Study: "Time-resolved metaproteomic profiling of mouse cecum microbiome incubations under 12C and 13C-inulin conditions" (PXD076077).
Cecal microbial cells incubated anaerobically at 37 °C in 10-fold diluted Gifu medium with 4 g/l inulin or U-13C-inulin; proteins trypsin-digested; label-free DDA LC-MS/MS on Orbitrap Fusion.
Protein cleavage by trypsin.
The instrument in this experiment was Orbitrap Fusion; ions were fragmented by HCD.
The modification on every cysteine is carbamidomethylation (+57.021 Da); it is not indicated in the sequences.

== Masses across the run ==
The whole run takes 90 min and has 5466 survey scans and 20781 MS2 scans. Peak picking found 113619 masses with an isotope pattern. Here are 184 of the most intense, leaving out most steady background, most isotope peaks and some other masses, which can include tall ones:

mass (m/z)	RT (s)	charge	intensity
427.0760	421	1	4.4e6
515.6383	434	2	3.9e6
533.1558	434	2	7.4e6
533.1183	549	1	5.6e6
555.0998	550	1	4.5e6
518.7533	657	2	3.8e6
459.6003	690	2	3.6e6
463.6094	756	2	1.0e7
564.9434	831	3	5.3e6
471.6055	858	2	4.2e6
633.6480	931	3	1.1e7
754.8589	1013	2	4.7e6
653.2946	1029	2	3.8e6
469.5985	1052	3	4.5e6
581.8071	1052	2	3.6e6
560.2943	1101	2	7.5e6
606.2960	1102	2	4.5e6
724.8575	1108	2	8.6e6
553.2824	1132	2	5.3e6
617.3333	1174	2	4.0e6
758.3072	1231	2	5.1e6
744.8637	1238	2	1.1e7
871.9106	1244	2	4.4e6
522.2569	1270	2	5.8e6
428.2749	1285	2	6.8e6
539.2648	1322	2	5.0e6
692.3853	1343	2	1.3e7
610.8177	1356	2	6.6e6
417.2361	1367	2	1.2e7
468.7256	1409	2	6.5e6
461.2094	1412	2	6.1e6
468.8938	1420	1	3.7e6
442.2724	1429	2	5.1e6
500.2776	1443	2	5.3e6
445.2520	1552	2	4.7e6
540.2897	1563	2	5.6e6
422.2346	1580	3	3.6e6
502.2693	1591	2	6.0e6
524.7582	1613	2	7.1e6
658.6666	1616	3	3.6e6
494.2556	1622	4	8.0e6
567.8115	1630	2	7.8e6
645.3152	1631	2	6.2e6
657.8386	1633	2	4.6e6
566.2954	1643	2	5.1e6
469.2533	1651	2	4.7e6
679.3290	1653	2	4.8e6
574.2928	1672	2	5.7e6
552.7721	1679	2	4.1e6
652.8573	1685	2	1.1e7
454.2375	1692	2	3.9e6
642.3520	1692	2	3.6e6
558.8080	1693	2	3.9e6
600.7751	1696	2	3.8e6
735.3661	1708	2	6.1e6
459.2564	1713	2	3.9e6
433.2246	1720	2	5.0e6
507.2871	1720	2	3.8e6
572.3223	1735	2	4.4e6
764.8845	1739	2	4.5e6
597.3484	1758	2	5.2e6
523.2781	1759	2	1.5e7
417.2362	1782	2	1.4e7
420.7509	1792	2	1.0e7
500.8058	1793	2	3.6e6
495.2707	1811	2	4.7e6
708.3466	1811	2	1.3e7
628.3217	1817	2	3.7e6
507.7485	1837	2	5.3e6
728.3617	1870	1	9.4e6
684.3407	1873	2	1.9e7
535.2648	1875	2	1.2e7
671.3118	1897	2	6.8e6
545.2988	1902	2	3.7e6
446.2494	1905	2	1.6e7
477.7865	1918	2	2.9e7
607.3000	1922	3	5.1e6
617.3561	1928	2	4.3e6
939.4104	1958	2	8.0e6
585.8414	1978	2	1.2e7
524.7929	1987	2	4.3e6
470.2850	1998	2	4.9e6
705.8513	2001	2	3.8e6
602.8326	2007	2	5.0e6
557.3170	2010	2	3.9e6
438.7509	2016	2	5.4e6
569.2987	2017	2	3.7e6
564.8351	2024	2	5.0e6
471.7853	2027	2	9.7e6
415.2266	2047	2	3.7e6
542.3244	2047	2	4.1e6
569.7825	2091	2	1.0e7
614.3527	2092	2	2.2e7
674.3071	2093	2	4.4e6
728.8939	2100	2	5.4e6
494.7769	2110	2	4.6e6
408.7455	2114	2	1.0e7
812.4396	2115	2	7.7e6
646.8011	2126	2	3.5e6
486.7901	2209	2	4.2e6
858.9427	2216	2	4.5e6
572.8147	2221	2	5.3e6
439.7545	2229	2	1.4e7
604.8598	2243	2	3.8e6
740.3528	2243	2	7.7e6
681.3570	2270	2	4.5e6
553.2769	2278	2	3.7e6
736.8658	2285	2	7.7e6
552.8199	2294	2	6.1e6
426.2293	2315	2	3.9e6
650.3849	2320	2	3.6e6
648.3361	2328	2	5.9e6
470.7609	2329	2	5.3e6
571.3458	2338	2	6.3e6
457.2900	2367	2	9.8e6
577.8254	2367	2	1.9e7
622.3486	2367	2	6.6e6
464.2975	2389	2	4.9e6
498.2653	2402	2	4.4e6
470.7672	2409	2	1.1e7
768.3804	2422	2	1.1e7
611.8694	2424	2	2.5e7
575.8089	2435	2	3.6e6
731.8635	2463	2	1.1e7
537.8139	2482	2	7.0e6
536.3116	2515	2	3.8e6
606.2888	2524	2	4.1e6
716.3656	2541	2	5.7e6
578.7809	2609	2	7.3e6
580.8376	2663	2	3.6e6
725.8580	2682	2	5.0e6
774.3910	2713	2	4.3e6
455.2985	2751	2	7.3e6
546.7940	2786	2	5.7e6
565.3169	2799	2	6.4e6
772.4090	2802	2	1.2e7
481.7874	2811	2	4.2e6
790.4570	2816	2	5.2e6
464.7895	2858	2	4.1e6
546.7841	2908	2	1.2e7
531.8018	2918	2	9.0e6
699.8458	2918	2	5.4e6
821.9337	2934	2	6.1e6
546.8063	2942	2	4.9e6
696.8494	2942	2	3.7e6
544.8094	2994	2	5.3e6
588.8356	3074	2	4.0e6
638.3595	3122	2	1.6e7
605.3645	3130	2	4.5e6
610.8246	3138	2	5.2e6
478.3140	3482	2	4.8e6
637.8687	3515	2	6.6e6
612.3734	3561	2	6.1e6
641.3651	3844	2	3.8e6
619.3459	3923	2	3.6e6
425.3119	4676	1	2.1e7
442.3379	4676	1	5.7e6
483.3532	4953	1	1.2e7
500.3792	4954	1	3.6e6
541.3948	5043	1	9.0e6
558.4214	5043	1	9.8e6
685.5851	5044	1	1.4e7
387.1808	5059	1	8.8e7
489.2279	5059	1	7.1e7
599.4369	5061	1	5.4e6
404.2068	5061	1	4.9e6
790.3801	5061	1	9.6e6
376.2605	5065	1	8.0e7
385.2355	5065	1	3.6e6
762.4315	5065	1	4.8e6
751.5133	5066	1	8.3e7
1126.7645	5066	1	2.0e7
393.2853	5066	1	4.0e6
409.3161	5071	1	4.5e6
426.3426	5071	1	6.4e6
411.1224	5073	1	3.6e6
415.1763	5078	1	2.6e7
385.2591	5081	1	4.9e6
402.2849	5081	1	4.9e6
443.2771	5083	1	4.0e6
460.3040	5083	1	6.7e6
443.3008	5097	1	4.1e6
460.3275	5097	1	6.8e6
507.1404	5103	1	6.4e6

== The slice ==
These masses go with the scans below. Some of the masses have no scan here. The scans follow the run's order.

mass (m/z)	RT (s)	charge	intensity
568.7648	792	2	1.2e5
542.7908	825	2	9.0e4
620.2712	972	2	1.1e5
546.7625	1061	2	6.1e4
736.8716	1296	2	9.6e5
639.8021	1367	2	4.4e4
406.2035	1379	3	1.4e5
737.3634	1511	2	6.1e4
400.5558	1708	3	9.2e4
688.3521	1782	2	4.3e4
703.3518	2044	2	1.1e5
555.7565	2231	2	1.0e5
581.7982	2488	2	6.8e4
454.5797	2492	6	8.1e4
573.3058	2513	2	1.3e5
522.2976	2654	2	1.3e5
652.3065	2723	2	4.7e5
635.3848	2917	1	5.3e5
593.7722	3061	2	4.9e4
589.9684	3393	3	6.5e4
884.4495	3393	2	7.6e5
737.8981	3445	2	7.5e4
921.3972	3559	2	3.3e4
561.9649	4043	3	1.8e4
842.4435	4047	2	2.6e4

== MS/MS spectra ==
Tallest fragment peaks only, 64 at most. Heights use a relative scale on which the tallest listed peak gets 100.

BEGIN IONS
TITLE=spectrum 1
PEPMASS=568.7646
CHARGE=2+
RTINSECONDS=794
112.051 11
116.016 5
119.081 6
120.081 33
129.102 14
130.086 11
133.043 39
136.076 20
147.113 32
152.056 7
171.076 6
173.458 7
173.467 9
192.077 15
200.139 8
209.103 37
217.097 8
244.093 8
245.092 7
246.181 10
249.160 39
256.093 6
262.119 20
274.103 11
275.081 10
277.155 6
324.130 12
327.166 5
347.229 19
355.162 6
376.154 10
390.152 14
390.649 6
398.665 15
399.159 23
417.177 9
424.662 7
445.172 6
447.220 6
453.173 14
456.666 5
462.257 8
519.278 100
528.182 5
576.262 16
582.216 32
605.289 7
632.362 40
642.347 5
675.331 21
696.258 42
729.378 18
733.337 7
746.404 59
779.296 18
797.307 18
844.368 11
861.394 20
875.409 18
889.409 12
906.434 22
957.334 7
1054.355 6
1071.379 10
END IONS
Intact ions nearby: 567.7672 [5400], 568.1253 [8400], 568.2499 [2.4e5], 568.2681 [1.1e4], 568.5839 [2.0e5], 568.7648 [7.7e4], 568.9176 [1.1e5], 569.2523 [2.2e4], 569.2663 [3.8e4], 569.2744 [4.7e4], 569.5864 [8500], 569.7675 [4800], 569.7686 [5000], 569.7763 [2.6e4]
Fragment matches:
- y1 +K, 147.11
- y4 +NDA, 447.22
- y5 +E, 576.26
- y6 +V, 675.33
- y8 +EA, 875.41
- b2 +FN, 262.12
- y1-H2O, 129.10
- y1-NH3, 130.09
- y2-H2O, 200.14
- b2-NH3, 245.09
- b4-NH3, 445.17
- imm. F, 120.08
Suggested sequence: FNEAVENDAK (99%)

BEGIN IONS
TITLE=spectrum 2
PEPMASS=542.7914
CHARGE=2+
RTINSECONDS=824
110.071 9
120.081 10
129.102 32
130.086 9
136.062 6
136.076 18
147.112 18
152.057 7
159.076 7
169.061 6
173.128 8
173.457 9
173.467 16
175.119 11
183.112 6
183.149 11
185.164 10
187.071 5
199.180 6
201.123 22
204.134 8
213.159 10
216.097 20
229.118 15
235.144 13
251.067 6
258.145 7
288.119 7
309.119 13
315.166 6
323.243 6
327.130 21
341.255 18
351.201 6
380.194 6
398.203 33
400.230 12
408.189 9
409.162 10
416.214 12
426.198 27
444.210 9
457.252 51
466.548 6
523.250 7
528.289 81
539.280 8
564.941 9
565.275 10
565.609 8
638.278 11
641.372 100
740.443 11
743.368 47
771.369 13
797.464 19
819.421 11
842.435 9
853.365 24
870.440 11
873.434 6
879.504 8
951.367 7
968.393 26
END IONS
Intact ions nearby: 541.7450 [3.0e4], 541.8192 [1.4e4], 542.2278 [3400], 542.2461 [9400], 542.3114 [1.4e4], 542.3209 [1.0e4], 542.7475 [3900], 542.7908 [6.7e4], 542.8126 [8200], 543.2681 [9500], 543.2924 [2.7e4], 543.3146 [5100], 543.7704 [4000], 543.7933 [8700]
Fragment matches:
- y1 +R, 175.12
- y4 +GPA, 400.23
- y5 +G, 457.25
- y6 +A, 528.29
- y7 +I, 641.37
- y8 +V, 740.44
- y9 +G, 797.46
- b2 +EG, 187.07
- b3 +T, 288.12
- b5 +GV, 444.21
- b2-H2O, 169.06
- b4-H2O, 327.13
- b5-H2O, 426.20
- b6-H2O, 539.28
- a2, 159.08
- a5, 416.21
- GTG internal, 216.10
- TGV internal, 258.15
- GTGV internal, 315.17
Suggested sequence: EGTGVIAGGPAR (99%)

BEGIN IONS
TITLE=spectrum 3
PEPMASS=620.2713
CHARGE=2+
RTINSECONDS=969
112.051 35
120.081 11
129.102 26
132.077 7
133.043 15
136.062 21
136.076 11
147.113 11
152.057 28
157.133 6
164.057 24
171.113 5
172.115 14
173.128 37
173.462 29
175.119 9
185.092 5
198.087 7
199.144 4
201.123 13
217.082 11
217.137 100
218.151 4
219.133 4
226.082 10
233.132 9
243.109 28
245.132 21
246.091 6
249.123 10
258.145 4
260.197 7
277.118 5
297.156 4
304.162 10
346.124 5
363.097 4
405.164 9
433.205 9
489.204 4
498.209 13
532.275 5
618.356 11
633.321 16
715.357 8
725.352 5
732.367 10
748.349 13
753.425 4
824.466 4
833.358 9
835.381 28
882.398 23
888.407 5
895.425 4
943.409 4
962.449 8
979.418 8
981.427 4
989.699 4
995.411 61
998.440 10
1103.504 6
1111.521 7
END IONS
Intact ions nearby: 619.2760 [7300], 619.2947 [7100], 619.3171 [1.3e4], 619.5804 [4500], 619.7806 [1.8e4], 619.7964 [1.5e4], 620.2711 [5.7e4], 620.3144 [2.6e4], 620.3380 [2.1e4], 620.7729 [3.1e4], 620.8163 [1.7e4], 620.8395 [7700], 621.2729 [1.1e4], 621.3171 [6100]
Fragment matches:
- y1 +R, 175.12
- y2 +E, 304.16
- y3 +E, 433.21
- y4 +V, 532.28
- y5 +T, 633.32
- y6 +D, 748.35
- y7 +S, 835.38
- y8 +C, 995.41
- y8^2, 498.21
- b2 +MI, 245.13
- b3 +C, 405.16
- y8-H2O^2, 489.20
- a2, 217.14
- CSD internal, 363.10
- imm. C(cam), 133.04
Suggested sequence: MICSDTVEER (99%)

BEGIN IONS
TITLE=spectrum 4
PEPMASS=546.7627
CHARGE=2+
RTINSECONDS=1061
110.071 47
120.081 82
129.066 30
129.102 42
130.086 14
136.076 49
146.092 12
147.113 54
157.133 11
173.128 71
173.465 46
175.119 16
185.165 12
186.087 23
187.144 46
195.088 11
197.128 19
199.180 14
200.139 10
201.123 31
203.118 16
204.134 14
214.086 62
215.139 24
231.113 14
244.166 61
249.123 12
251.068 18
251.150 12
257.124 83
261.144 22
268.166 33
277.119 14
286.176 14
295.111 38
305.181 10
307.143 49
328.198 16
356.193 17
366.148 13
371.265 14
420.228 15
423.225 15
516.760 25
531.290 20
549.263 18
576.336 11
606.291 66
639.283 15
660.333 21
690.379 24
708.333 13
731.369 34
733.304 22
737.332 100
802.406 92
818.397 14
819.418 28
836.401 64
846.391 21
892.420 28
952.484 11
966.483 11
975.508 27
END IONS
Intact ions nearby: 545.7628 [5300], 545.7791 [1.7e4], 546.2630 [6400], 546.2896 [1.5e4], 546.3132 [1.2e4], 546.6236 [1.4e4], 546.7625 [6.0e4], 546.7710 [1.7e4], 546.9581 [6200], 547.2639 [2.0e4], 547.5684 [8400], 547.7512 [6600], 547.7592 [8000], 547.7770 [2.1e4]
Fragment matches:
- y1 +K, 147.11
- y2 +C, 307.14
- y3 +L, 420.23
- y5 +GE, 606.29
- y6 +M, 737.33
- y7 +V, 836.40
- b2 +AG, 129.07
- b3 +Q, 257.12
- b4 +V, 356.19
- y1-H2O, 129.10
- y1-NH3, 130.09
- y7-H2O, 818.40
- a4, 328.20
Suggested sequence: AGQVMGELCK (99%)

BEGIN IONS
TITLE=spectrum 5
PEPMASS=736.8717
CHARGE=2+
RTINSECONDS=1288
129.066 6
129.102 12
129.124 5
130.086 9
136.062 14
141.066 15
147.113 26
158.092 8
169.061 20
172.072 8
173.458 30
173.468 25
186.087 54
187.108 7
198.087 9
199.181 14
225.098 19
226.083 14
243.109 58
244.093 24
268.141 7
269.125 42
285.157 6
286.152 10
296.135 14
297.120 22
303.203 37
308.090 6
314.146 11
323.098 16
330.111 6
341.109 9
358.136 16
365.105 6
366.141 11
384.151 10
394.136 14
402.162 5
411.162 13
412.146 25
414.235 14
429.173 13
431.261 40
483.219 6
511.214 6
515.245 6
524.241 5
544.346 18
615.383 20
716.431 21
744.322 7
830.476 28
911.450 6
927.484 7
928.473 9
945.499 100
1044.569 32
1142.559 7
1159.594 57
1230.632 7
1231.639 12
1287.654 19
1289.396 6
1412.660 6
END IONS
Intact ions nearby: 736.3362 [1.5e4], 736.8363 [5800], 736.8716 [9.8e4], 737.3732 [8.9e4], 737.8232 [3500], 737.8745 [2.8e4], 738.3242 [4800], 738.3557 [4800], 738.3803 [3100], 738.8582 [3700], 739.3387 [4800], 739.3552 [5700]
Fragment matches:
- y1 +K, 147.11
- y3 +GV, 303.20
- y4 +Q, 431.26
- y5 +I, 544.35
- y6 +A, 615.38
- y7 +T, 716.43
- y8 +N, 830.48
- y9 +D, 945.50
- y10 +V, 1044.57
- y11 +D, 1159.59
- y12 +A, 1230.63
- y13 +G, 1287.65
- b2 +AN, 186.09
- b3 +G, 243.11
- b4 +A, 314.15
- b5 +D, 429.17
- y1-H2O, 129.10
- y1-NH3, 130.09
- y4-NH3, 414.24
- y9-H2O, 927.48
- y9-NH3, 928.47
- y11-NH3, 1142.56
- b2-NH3, 169.06
- b3-H2O, 225.10
- b3-NH3, 226.08
- b4-H2O, 296.14
- b4-NH3, 297.12
- b5-H2O, 411.16
- b5-NH3, 412.15
- b6-NH3, 511.21
- a2, 158.09
- a4, 286.15
- GA internal, 129.07
- NG internal, 172.07
- GAD internal, 244.09
- QGV internal, 285.16
- NGAD internal, 358.14
- DNTA internal, 402.16
Suggested sequence: ANGADVDNTAIQGVK (98%)

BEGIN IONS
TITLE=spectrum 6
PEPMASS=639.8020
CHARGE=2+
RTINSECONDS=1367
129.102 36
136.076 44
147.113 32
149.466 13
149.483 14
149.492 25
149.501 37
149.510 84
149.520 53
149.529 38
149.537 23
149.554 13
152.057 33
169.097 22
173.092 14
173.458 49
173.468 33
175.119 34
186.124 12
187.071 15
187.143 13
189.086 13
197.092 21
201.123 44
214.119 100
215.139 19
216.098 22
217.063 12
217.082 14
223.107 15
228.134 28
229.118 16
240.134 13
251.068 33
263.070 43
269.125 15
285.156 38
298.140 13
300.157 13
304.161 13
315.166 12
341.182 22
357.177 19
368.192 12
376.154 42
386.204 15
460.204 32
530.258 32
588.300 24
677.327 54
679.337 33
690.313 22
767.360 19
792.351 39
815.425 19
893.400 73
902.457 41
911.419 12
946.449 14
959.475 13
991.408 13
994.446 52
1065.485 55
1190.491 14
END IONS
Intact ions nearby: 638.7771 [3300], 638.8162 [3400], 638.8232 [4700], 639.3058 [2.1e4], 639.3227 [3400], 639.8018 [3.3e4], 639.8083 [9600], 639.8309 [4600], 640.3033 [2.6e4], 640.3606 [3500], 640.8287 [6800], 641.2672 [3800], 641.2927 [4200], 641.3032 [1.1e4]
Fragment matches:
- y1 +R, 175.12
- y2 +E, 304.16
- y4 +PE, 530.26
- y5 +F, 677.33
- y6 +D, 792.35
- y7 +T, 893.40
- y8 +T, 994.45
- y9 +A, 1065.49
- b2 +VN, 214.12
- b3 +A, 285.16
- b4 +T, 386.20
- b2-NH3, 197.09
- b4-H2O, 368.19
- a2, 186.12
Suggested sequence: VNATTDFPEER (99%)

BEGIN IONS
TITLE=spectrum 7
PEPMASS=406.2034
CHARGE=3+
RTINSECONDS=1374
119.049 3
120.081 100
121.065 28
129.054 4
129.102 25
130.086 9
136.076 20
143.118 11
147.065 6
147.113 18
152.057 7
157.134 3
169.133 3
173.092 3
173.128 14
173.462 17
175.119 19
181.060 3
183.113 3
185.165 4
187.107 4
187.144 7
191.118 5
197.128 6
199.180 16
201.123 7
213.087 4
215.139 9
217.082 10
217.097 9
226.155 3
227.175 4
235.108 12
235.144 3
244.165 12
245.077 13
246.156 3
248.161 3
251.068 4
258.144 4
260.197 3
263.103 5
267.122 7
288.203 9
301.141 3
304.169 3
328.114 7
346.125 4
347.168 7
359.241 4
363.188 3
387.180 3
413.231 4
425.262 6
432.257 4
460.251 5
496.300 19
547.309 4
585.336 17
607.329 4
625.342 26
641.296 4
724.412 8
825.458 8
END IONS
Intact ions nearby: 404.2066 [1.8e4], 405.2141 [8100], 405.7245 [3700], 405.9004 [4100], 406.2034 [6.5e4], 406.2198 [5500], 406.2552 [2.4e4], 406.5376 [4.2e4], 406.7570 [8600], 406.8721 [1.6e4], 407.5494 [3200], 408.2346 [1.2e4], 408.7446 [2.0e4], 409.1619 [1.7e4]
Fragment matches:
- y1 +R, 175.12
- y2 +I, 288.20
- y3 +H, 425.26
- y4 +A, 496.30
- y5 +E, 625.34
- y6 +V, 724.41
- y7 +T, 825.46
- y7^2, 413.23
- b2 +FD, 263.10
- y5-H2O, 607.33
- y5-H2O^2, 304.17
- a2, 235.11
- DET-H2O internal, 328.11
- DET internal, 346.13
- imm. F, 120.08
Suggested sequence: FDETVEAHIR (99%)

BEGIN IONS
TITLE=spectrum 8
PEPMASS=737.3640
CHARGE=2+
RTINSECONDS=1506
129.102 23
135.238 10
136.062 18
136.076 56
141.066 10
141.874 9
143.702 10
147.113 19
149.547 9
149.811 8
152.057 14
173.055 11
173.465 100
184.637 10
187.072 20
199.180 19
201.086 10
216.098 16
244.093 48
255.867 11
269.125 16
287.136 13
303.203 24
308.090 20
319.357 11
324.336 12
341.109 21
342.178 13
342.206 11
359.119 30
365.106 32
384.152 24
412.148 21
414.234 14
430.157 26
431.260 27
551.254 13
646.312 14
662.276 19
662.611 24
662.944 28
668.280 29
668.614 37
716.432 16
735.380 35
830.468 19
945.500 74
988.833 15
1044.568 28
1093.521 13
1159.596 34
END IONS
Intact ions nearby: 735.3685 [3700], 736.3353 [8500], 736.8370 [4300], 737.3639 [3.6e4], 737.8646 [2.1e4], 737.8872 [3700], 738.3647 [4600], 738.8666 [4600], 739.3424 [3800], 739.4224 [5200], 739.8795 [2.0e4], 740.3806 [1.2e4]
Against scan 5, this peptide measures about 0.98 Da heavier. Recurring here: scan 5's y1, y3, y4, y7, y8, y9, y10 and y11. Shifted by that mass: scan 5's b2 to 187.07, b3 to 244.09, b5 to 430.16.
Fragment matches:
- y1 +K, 147.11
- y3 +GV, 303.20
- y4 +Q, 431.26
- y7 +TAI, 716.43
- y8 +N, 830.47
- y9 +D, 945.50
- y10 +V, 1044.57
- y11 +D, 1159.60
- b2 +AN(+0.98), 187.07
- b3 +G, 244.09
- b5 +AD, 430.16
- y1-H2O, 129.10
- y4-NH3, 414.23
- b5-H2O, 412.15
- a3, 216.10
- NTA-H2O internal, 269.13
- NTA internal, 287.14
- N(+0.98)GAD internal, 359.12
Suggested sequence: AN(+0.98)GADVDNTAIQGVK (98%)

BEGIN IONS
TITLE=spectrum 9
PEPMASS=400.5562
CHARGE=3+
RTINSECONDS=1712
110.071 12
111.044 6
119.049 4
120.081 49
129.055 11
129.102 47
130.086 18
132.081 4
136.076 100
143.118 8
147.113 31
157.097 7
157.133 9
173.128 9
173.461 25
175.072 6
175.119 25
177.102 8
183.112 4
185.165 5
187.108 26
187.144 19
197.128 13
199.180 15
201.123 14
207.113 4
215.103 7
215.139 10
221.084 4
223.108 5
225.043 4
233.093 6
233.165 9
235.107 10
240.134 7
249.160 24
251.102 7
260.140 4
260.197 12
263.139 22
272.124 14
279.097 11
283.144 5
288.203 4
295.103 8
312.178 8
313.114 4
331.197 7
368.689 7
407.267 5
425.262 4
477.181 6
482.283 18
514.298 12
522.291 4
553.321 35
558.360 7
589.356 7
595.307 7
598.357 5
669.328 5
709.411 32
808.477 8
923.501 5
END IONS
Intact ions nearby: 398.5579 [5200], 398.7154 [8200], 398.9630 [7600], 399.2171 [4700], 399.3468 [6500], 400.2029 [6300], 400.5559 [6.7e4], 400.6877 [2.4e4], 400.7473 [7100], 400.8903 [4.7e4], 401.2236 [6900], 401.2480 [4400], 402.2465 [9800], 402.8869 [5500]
Fragment matches:
- y1 +R, 175.12
- y2 +H, 312.18
- y3 +L, 425.26
- y4 +G, 482.28
- y5 +A, 553.32
- y7 +GV, 709.41
- y8 +V, 808.48
- y9 +D, 923.50
- a2, 249.16
- DVG internal, 272.12
- imm. H, 110.07
- imm. Y, 136.08
Suggested sequence: LYDVGVAGLHR (35%); LYDVGVAGIHR (30%); IYDVGVAGIHR (30%)

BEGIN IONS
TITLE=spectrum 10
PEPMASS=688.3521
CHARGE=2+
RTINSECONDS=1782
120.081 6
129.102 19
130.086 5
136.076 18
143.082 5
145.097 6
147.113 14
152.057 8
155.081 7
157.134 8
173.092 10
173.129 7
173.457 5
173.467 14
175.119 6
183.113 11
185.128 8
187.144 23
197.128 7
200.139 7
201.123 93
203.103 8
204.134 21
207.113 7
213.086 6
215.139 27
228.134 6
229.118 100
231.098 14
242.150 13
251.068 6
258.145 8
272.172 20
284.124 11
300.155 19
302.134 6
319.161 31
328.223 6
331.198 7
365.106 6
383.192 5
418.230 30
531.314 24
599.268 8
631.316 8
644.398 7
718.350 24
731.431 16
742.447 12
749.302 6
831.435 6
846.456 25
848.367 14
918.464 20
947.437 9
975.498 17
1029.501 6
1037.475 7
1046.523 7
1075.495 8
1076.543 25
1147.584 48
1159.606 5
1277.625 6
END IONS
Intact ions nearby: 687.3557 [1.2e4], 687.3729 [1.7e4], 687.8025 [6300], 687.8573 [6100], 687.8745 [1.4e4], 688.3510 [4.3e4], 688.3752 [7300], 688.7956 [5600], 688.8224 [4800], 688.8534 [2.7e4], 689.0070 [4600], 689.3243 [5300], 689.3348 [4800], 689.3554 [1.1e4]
Fragment matches:
- y1 +K, 147.11
- y2 +G, 204.13
- y3 +D, 319.16
- y4 +V, 418.23
- y5 +I, 531.31
- y6 +I, 644.40
- y7 +S, 731.43
- y8 +D, 846.46
- y9 +E, 975.50
- y10 +T, 1076.54
- y11 +A, 1147.58
- b2 +VE, 229.12
- b3 +A, 300.16
- y1-H2O, 129.10
- y1-NH3, 130.09
- y3-NH3, 302.13
- b4-H2O, 383.19
- a2, 201.12
- AT-CO internal, 145.10
- AT-H2O internal, 155.08
- AT internal, 173.09
- TE-CO internal, 203.10
- TE-H2O internal, 213.09
- TE internal, 231.10
Suggested sequence: VEATEDSIIVDGK (99%)

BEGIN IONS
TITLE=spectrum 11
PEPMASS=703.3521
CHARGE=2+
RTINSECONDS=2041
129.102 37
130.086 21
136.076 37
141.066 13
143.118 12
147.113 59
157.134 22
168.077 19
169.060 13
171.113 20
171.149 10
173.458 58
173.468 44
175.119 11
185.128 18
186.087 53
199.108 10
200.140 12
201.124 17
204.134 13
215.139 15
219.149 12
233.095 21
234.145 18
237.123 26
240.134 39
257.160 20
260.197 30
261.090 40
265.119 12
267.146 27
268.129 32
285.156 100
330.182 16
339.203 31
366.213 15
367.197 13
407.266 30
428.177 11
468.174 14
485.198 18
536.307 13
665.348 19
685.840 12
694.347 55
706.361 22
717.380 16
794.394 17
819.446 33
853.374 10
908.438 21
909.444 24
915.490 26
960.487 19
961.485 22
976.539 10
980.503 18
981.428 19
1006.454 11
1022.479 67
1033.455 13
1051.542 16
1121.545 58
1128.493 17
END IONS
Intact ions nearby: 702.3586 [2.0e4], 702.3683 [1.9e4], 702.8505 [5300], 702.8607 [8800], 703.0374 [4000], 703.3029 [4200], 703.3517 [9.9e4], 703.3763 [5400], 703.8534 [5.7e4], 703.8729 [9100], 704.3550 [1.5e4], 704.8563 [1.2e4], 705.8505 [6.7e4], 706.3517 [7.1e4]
Fragment matches:
- y1 +K, 147.11
- y2 +I, 260.20
- y3 +F, 407.27
- y4 +E, 536.31
- y5 +E, 665.35
- y6 +E, 794.39
- y7 +N, 908.44
- y8 +N, 1022.48
- y9 +V, 1121.55
- b2 +QG, 186.09
- b3 +V, 285.16
- y1-H2O, 129.10
- y1-NH3, 130.09
- b2-H2O, 168.08
- b2-NH3, 169.06
- b3-H2O, 267.15
- b3-NH3, 268.13
- b4-H2O, 366.21
- b4-NH3, 367.20
- b8-NH3, 853.37
- b9-H2O, 981.43
- b10-H2O, 1128.49
- a3, 257.16
- p-H2O^2, 694.35
- y7 M+1, 909.44
Suggested sequence: QGVVNNEEEFIK (99%)

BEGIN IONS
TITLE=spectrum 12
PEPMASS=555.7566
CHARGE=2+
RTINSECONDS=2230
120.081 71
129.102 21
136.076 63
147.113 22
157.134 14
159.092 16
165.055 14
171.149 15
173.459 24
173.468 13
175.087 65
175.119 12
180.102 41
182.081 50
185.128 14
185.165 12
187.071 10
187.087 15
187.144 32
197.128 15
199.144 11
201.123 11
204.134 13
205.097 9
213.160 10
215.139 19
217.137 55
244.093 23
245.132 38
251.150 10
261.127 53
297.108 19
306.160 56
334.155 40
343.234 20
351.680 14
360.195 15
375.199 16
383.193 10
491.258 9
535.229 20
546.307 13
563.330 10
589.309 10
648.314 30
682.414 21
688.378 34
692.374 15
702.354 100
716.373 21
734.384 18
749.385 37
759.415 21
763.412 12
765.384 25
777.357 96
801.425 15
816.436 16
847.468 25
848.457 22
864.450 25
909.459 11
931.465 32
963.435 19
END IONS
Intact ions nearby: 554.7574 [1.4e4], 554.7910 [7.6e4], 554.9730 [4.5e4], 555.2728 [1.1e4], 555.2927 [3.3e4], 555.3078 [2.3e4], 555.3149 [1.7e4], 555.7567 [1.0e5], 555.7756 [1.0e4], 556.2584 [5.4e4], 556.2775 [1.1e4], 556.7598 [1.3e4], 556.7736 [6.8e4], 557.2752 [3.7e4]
Fragment matches:
- y1 +K, 147.11
- y2 +G, 204.13
- y4 +NG, 375.20
- y5 +C, 535.23
- y6 +L, 648.31
- y7 +E, 777.36
- y8 +W, 963.44
- b2 +FW, 334.16
- y1-H2O, 129.10
- a2, 306.16
- imm. F, 120.08
- imm. W, 159.09
Suggested sequence: FWELCNGGK (99%)

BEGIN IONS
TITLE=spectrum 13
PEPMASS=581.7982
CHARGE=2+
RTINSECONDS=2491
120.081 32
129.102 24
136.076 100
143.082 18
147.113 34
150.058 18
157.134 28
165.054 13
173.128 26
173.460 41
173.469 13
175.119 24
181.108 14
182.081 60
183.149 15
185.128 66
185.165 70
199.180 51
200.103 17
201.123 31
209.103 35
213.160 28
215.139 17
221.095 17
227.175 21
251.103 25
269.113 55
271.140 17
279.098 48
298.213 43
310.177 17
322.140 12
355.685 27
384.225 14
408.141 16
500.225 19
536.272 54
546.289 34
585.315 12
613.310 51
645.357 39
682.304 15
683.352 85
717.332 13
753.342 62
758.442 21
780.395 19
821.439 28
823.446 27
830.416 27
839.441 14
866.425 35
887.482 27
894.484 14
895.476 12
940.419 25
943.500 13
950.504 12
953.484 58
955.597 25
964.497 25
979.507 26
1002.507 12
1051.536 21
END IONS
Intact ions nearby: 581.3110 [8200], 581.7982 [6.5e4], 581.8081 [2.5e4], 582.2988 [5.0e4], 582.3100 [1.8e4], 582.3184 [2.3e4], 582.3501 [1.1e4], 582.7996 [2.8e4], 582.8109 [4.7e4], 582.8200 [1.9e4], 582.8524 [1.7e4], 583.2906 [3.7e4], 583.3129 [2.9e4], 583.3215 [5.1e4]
Fragment matches:
- y1 +Y, 182.08
- y2 +S, 269.11
- b5, 500.23
- b6 +I, 613.31
- b7^2 +P, 355.69
- b8 +I, 823.45
- b9 +A, 894.48
- y2-H2O, 251.10
- y3-H2O, 322.14
- y6-H2O, 645.36
- a6, 585.32
- imm. Y, 136.08
Suggested sequence: AGHAYIPIASY (98%)

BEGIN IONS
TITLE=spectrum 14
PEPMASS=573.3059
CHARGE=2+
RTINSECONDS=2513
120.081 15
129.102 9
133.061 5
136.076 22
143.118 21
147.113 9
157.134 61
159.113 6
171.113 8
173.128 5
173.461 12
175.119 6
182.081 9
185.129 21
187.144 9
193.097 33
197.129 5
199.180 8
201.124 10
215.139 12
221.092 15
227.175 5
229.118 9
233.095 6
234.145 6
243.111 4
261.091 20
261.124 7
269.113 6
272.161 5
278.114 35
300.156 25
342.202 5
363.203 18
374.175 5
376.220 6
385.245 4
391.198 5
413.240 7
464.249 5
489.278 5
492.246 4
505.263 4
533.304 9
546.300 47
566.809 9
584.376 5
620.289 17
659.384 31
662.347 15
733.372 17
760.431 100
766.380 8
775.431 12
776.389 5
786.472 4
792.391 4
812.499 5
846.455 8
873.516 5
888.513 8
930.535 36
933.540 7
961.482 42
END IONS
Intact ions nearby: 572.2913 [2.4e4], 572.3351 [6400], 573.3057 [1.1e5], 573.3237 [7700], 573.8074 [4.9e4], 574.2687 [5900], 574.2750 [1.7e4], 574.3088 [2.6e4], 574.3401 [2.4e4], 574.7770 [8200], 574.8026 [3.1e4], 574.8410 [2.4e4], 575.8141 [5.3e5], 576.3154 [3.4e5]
Fragment matches: -
Suggested sequence: unassigned

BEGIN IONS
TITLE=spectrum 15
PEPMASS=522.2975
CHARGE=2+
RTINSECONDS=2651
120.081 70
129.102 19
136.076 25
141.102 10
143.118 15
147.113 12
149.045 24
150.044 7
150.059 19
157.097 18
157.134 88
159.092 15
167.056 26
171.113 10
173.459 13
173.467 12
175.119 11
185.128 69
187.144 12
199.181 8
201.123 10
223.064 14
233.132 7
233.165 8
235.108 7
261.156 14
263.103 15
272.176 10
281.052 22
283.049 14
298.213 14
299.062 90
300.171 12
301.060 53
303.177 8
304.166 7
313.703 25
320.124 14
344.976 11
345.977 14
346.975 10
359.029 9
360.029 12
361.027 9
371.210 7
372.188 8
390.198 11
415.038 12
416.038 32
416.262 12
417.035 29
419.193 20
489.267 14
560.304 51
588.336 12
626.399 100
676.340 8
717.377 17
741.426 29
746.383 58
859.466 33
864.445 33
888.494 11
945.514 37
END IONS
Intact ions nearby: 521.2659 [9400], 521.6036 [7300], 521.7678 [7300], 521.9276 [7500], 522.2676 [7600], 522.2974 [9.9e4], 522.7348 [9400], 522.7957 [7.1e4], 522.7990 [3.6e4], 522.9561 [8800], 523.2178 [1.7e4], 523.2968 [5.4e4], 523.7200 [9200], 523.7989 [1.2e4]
Fragment matches:
- y1 +K, 147.11
- y2 +N, 261.16
- y3 +E, 390.20
- y4 +V, 489.27
- y5 +A, 560.30
- y6 +W, 746.38
- y7 +L, 859.47
- b2 +AL, 185.13
- b3 +L, 298.21
- y1-H2O, 129.10
- y3-H2O, 372.19
- a2, 157.13
- LWA internal, 371.21
- imm. W, 159.09
Suggested sequence: ALLWAVENK (99%)

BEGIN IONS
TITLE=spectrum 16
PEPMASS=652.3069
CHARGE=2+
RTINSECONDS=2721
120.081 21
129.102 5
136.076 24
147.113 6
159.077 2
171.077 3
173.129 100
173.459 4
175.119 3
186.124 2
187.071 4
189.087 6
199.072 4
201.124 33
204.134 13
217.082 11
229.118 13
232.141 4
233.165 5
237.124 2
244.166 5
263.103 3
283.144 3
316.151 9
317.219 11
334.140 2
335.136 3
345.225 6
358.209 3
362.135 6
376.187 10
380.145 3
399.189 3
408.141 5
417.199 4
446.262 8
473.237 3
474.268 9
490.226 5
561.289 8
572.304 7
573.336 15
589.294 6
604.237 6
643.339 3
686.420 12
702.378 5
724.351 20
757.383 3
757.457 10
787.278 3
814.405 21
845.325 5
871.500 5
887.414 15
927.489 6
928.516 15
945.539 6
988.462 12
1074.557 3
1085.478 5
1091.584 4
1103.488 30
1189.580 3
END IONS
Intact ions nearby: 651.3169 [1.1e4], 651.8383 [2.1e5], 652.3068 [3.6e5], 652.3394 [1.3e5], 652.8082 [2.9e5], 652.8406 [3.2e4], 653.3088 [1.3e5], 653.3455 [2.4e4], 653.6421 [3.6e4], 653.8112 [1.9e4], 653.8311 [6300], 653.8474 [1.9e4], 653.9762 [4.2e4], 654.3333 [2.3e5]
Fragment matches:
- y1 +K, 147.11
- y2 +G, 204.13
- y3 +L, 317.22
- y4 +E, 446.26
- y5 +D, 561.29
- y6 +Y, 724.35
- y7 +Y, 887.41
- y8 +T, 988.46
- y9 +D, 1103.49
- b2 +SL, 201.12
- b3 +D, 316.15
- b4 +T, 417.20
- y1-H2O, 129.10
- y2-H2O, 186.12
- y9-H2O, 1085.48
- b4-H2O, 399.19
- a2, 173.13
- DT-CO internal, 189.09
- DT-H2O internal, 199.07
- DT internal, 217.08
- LD internal, 229.12
- DTY-H2O internal, 362.14
- DTY internal, 380.15
- YDE internal, 408.14
- imm. Y, 136.08
Suggested sequence: SLDTYYDELGK (99%)

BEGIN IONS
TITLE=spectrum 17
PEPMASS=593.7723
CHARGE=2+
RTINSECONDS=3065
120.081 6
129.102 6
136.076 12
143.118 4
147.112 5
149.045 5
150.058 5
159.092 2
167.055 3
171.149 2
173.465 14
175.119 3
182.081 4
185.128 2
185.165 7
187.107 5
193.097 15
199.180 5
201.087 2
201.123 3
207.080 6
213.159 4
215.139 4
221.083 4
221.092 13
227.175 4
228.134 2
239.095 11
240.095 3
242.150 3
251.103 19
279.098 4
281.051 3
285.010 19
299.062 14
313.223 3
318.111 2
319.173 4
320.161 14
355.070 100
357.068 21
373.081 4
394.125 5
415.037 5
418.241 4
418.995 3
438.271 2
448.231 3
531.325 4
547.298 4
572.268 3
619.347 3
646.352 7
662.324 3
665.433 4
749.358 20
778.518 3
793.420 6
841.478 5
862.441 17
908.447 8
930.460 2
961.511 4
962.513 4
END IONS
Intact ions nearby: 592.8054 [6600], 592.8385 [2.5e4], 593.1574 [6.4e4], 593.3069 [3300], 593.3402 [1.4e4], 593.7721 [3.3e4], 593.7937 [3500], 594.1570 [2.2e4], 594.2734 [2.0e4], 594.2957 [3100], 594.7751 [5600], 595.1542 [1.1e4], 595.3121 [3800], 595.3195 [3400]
Fragment matches:
- y1 +R, 175.12
- y3 +SG, 319.17
- y4 +V, 418.24
- y5 +L, 531.33
- y6 +D, 646.35
- y7 +F, 793.42
- y8 +D, 908.45
- b2 +DY, 279.10
- b3 +D, 394.13
- a2, 251.10
- imm. F, 120.08
- imm. Y, 136.08
Suggested sequence: DYDFDLVSGR (98%)

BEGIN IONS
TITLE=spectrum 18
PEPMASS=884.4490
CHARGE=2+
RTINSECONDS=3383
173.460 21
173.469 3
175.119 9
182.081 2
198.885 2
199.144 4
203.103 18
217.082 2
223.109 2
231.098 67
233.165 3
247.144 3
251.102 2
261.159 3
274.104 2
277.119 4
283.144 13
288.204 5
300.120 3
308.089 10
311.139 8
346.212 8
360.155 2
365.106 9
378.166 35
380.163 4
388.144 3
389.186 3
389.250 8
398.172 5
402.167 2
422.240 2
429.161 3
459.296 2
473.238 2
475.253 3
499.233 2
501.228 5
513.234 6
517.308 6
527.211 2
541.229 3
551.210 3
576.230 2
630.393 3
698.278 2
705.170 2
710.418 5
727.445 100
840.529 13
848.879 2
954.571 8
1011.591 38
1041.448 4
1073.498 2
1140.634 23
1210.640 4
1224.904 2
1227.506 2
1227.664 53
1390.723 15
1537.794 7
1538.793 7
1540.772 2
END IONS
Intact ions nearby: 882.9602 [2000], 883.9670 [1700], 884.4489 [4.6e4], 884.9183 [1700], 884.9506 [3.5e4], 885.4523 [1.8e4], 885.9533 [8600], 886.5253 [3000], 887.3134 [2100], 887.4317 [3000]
Fragment matches:
- y1 +R, 175.12
- y2 +L, 288.20
- y3 +T, 389.25
- y4 +Q, 517.31
- y5 +L, 630.39
- y6 +P, 727.45
- y7 +I, 840.53
- y8 +N, 954.57
- y9 +G, 1011.59
- y10 +E, 1140.63
- y11 +S, 1227.66
- y12 +Y, 1390.72
- y13 +F, 1537.79
- b2 +TE, 231.10
- b3 +F, 378.17
- b4 +Y, 541.23
- b9, 1041.45
- y6-NH3, 710.42
- y11-NH3, 1210.64
- b3-H2O, 360.16
- a2, 203.10
- a4, 513.23
- SE internal, 217.08
- YS-CO internal, 223.11
- YS internal, 251.10
- SEG internal, 274.10
- EF internal, 277.12
- FY-CO internal, 283.14
- FY internal, 311.14
- FYS-H2O internal, 380.16
- SEGN internal, 388.14
- FYS internal, 398.17
- EFYS internal, 527.21
- y13 M+1, 1538.79
Suggested sequence: TEFYSEGNIPLQTLR (99%)

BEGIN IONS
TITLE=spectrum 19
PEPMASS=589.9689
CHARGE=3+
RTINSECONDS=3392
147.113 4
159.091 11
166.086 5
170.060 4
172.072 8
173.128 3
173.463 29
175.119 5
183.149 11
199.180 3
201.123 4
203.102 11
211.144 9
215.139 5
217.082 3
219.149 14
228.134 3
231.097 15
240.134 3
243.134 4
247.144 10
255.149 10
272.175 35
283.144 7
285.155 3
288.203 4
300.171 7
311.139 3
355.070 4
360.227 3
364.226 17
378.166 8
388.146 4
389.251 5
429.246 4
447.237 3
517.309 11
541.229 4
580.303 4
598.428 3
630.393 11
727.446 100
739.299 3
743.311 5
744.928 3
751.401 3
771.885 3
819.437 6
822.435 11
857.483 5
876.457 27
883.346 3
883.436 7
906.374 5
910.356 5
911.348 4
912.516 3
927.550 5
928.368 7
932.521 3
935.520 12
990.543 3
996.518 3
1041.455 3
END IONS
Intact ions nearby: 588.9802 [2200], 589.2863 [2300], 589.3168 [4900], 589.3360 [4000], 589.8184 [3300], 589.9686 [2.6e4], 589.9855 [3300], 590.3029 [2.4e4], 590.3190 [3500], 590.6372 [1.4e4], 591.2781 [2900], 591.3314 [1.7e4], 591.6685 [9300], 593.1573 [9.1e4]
The same neutral mass as scan 18, in a different charge state and at about the same time. The peaks in common include scan 18's b4, b9, y1, y2, y3, y4, y5 and y6.
Fragment matches:
- y1 +R, 175.12
- y2 +L, 288.20
- y3 +T, 389.25
- y4 +Q, 517.31
- y5 +L, 630.39
- y6 +P, 727.45
- y6^2, 364.23
- b2 +TE, 231.10
- b3 +F, 378.17
- b4 +Y, 541.23
- b8, 928.37
- b9 +I, 1041.46
- b6-H2O, 739.30
- b8-H2O, 910.36
- b8-NH3, 911.35
- a2, 203.10
- GNI internal, 285.16
- SEGN internal, 388.15
Suggested sequence: TEFYSEGNIPLQTLR (99%)

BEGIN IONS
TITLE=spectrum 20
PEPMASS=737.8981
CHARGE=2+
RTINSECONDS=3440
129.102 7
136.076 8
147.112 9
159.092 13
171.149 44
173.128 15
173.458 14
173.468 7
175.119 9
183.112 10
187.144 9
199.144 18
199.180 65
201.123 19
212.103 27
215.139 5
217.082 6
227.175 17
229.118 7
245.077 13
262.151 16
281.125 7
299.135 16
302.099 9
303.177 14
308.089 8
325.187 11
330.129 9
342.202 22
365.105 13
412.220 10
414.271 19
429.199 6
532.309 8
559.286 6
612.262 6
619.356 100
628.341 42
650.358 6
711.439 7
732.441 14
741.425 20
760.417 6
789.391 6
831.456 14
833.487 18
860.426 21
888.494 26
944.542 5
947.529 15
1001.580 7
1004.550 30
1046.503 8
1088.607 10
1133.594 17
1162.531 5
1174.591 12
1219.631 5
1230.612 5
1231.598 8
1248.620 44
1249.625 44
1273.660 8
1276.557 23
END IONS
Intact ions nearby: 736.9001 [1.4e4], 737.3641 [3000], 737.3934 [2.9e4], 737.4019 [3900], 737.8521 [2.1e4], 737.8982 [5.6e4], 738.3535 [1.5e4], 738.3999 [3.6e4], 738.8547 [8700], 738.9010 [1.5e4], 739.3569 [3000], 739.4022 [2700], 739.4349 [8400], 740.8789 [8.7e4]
Fragment matches:
- y1 +R, 175.12
- y2 +S, 262.15
- y5 +PFI, 619.36
- y6 +I, 732.44
- y7 +T, 833.49
- y8 +N, 947.53
- y9 +G, 1004.55
- y10 +E, 1133.59
- y11 +D, 1248.62
- b2 +LI, 227.18
- b3 +D, 342.20
- y11-H2O, 1230.61
- y11-NH3, 1231.60
- a2, 199.18
- DEG internal, 302.10
- y11 M+1, 1249.63
Suggested sequence: LIDEGNTIPFISR (99%)

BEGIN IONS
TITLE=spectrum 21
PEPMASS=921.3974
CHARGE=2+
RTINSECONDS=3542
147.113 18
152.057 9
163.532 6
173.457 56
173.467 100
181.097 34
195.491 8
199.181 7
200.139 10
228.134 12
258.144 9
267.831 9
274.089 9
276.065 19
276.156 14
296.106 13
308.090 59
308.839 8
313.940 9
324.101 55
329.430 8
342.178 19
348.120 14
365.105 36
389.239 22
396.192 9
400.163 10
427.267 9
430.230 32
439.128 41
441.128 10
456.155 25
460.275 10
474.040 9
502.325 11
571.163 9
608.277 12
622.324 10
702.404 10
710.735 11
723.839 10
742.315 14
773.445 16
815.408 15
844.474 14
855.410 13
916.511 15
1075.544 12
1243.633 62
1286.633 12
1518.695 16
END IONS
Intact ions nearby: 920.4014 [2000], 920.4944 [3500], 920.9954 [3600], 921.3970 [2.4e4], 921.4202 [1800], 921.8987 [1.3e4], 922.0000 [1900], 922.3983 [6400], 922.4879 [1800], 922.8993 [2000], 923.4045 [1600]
Fragment matches:
- y1 +K, 147.11
- y2 +E, 276.16
- y3 +L, 389.24
- y4 +I, 502.33
- y6 +EA, 702.40
- y7 +A, 773.45
- y8 +A, 844.47
- y10 +CA, 1075.54
- y12 +PA, 1243.63
- y12^2, 622.32
- y14 +DC, 1518.70
- b2 +YC, 324.10
- b3 +D, 439.13
- y2-H2O, 258.14
- a2, 296.11
- PACA internal, 400.16
Suggested sequence: YCDCPACAAAEAILEK (99%)

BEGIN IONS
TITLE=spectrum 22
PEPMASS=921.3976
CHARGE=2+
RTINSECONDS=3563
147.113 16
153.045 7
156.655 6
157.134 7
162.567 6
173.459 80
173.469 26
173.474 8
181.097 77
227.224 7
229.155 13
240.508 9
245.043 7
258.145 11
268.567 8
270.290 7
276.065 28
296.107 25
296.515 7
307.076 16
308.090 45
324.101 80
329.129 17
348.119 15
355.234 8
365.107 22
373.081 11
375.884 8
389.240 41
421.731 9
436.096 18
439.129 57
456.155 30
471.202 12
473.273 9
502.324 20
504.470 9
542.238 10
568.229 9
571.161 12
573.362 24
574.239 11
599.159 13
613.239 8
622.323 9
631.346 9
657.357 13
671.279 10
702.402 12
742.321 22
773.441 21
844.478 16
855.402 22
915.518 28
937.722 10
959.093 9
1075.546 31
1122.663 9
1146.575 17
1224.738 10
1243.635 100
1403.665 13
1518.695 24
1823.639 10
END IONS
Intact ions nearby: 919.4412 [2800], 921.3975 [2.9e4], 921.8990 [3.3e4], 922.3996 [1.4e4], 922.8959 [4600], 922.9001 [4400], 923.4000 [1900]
The same precursor as scan 21 and at about the same time. Recurring here: scan 21's y4, y6, y7, y8, y10, y12, y12^2 and y14.
Fragment matches:
- y1 +K, 147.11
- y3 +LE, 389.24
- y4 +I, 502.32
- y5 +A, 573.36
- y6 +E, 702.40
- y7 +A, 773.44
- y8 +A, 844.48
- y9 +A, 915.52
- y10 +C, 1075.55
- y11 +A, 1146.58
- y12 +P, 1243.64
- y12^2, 622.32
- y13 +C, 1403.67
- y14 +D, 1518.70
- b2 +YC, 324.10
- b3 +D, 439.13
- b4 +C, 599.16
- y2-H2O, 258.15
- a2, 296.11
- a4, 571.16
- CD internal, 276.07
- CPA internal, 329.13
- CDC internal, 436.10
- PACAA internal, 471.20
- PACAAA internal, 542.24
Suggested sequence: YCDCPACAAAEAILEK (99%)

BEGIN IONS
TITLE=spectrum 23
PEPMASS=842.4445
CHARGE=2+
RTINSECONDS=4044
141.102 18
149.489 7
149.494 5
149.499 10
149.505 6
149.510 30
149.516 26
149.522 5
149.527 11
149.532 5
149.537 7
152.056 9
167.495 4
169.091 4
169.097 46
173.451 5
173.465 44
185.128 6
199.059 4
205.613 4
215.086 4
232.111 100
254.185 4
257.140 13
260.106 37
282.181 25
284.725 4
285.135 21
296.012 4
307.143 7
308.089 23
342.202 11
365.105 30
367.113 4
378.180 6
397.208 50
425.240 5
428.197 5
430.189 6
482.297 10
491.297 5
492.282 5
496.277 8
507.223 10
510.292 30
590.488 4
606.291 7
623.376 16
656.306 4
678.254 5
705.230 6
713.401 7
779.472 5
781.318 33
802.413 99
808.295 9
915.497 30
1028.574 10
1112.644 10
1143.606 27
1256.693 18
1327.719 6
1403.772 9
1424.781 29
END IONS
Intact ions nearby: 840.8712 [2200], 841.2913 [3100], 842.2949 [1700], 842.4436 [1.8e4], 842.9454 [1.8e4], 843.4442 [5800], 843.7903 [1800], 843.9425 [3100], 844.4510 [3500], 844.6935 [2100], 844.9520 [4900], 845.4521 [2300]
Fragment matches:
- y2 +CK, 307.14
- y3 +A, 378.18
- y4 +E, 507.22
- y5 +V, 606.29
- y7 +PV, 802.41
- y8 +I, 915.50
- y9 +I, 1028.57
- y10 +D, 1143.61
- y11 +I, 1256.69
- y12 +A, 1327.72
- y13 +P, 1424.78
- b2 +CV, 260.11
- b4 +PA, 428.20
- b6 +ID, 656.31
- a2, 232.11
- PAI internal, 282.18
- IDI internal, 342.20
- PAID internal, 397.21
- PVVE internal, 425.24
- PVVEA internal, 496.28
- PAIDI internal, 510.29
- PAIDII internal, 623.38
Suggested sequence: CVPAIDIIPVVEACK (99%)

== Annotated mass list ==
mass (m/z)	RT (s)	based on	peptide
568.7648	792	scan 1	FNEAVENDAK
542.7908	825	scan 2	EGTGVIAGGPAR
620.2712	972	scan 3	MICSDTVEER
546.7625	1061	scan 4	AGQVMGELCK
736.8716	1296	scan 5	ANGADVDNTAIQGVK
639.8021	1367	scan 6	VNATTDFPEER
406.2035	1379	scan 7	FDETVEAHIR
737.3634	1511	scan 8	AN(+0.98)GADVDNTAIQGVK
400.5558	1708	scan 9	LYDVGVAGLHR (I or L uncertain)
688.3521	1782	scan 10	VEATEDSIIVDGK
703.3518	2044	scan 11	QGVVNNEEEFIK
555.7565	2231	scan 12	FWELCNGGK
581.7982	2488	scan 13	AGHAYIPIASY
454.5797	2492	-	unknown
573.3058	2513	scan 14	unknown
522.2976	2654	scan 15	ALLWAVENK
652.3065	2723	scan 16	SLDTYYDELGK
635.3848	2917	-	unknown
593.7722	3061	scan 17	DYDFDLVSGR
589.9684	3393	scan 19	TEFYSEGNIPLQTLR
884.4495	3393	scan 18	TEFYSEGNIPLQTLR
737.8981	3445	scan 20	LIDEGNTIPFISR
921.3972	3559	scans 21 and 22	YCDCPACAAAEAILEK
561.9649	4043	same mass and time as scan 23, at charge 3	CVPAIDIIPVVEACK
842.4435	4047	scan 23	CVPAIDIIPVVEACK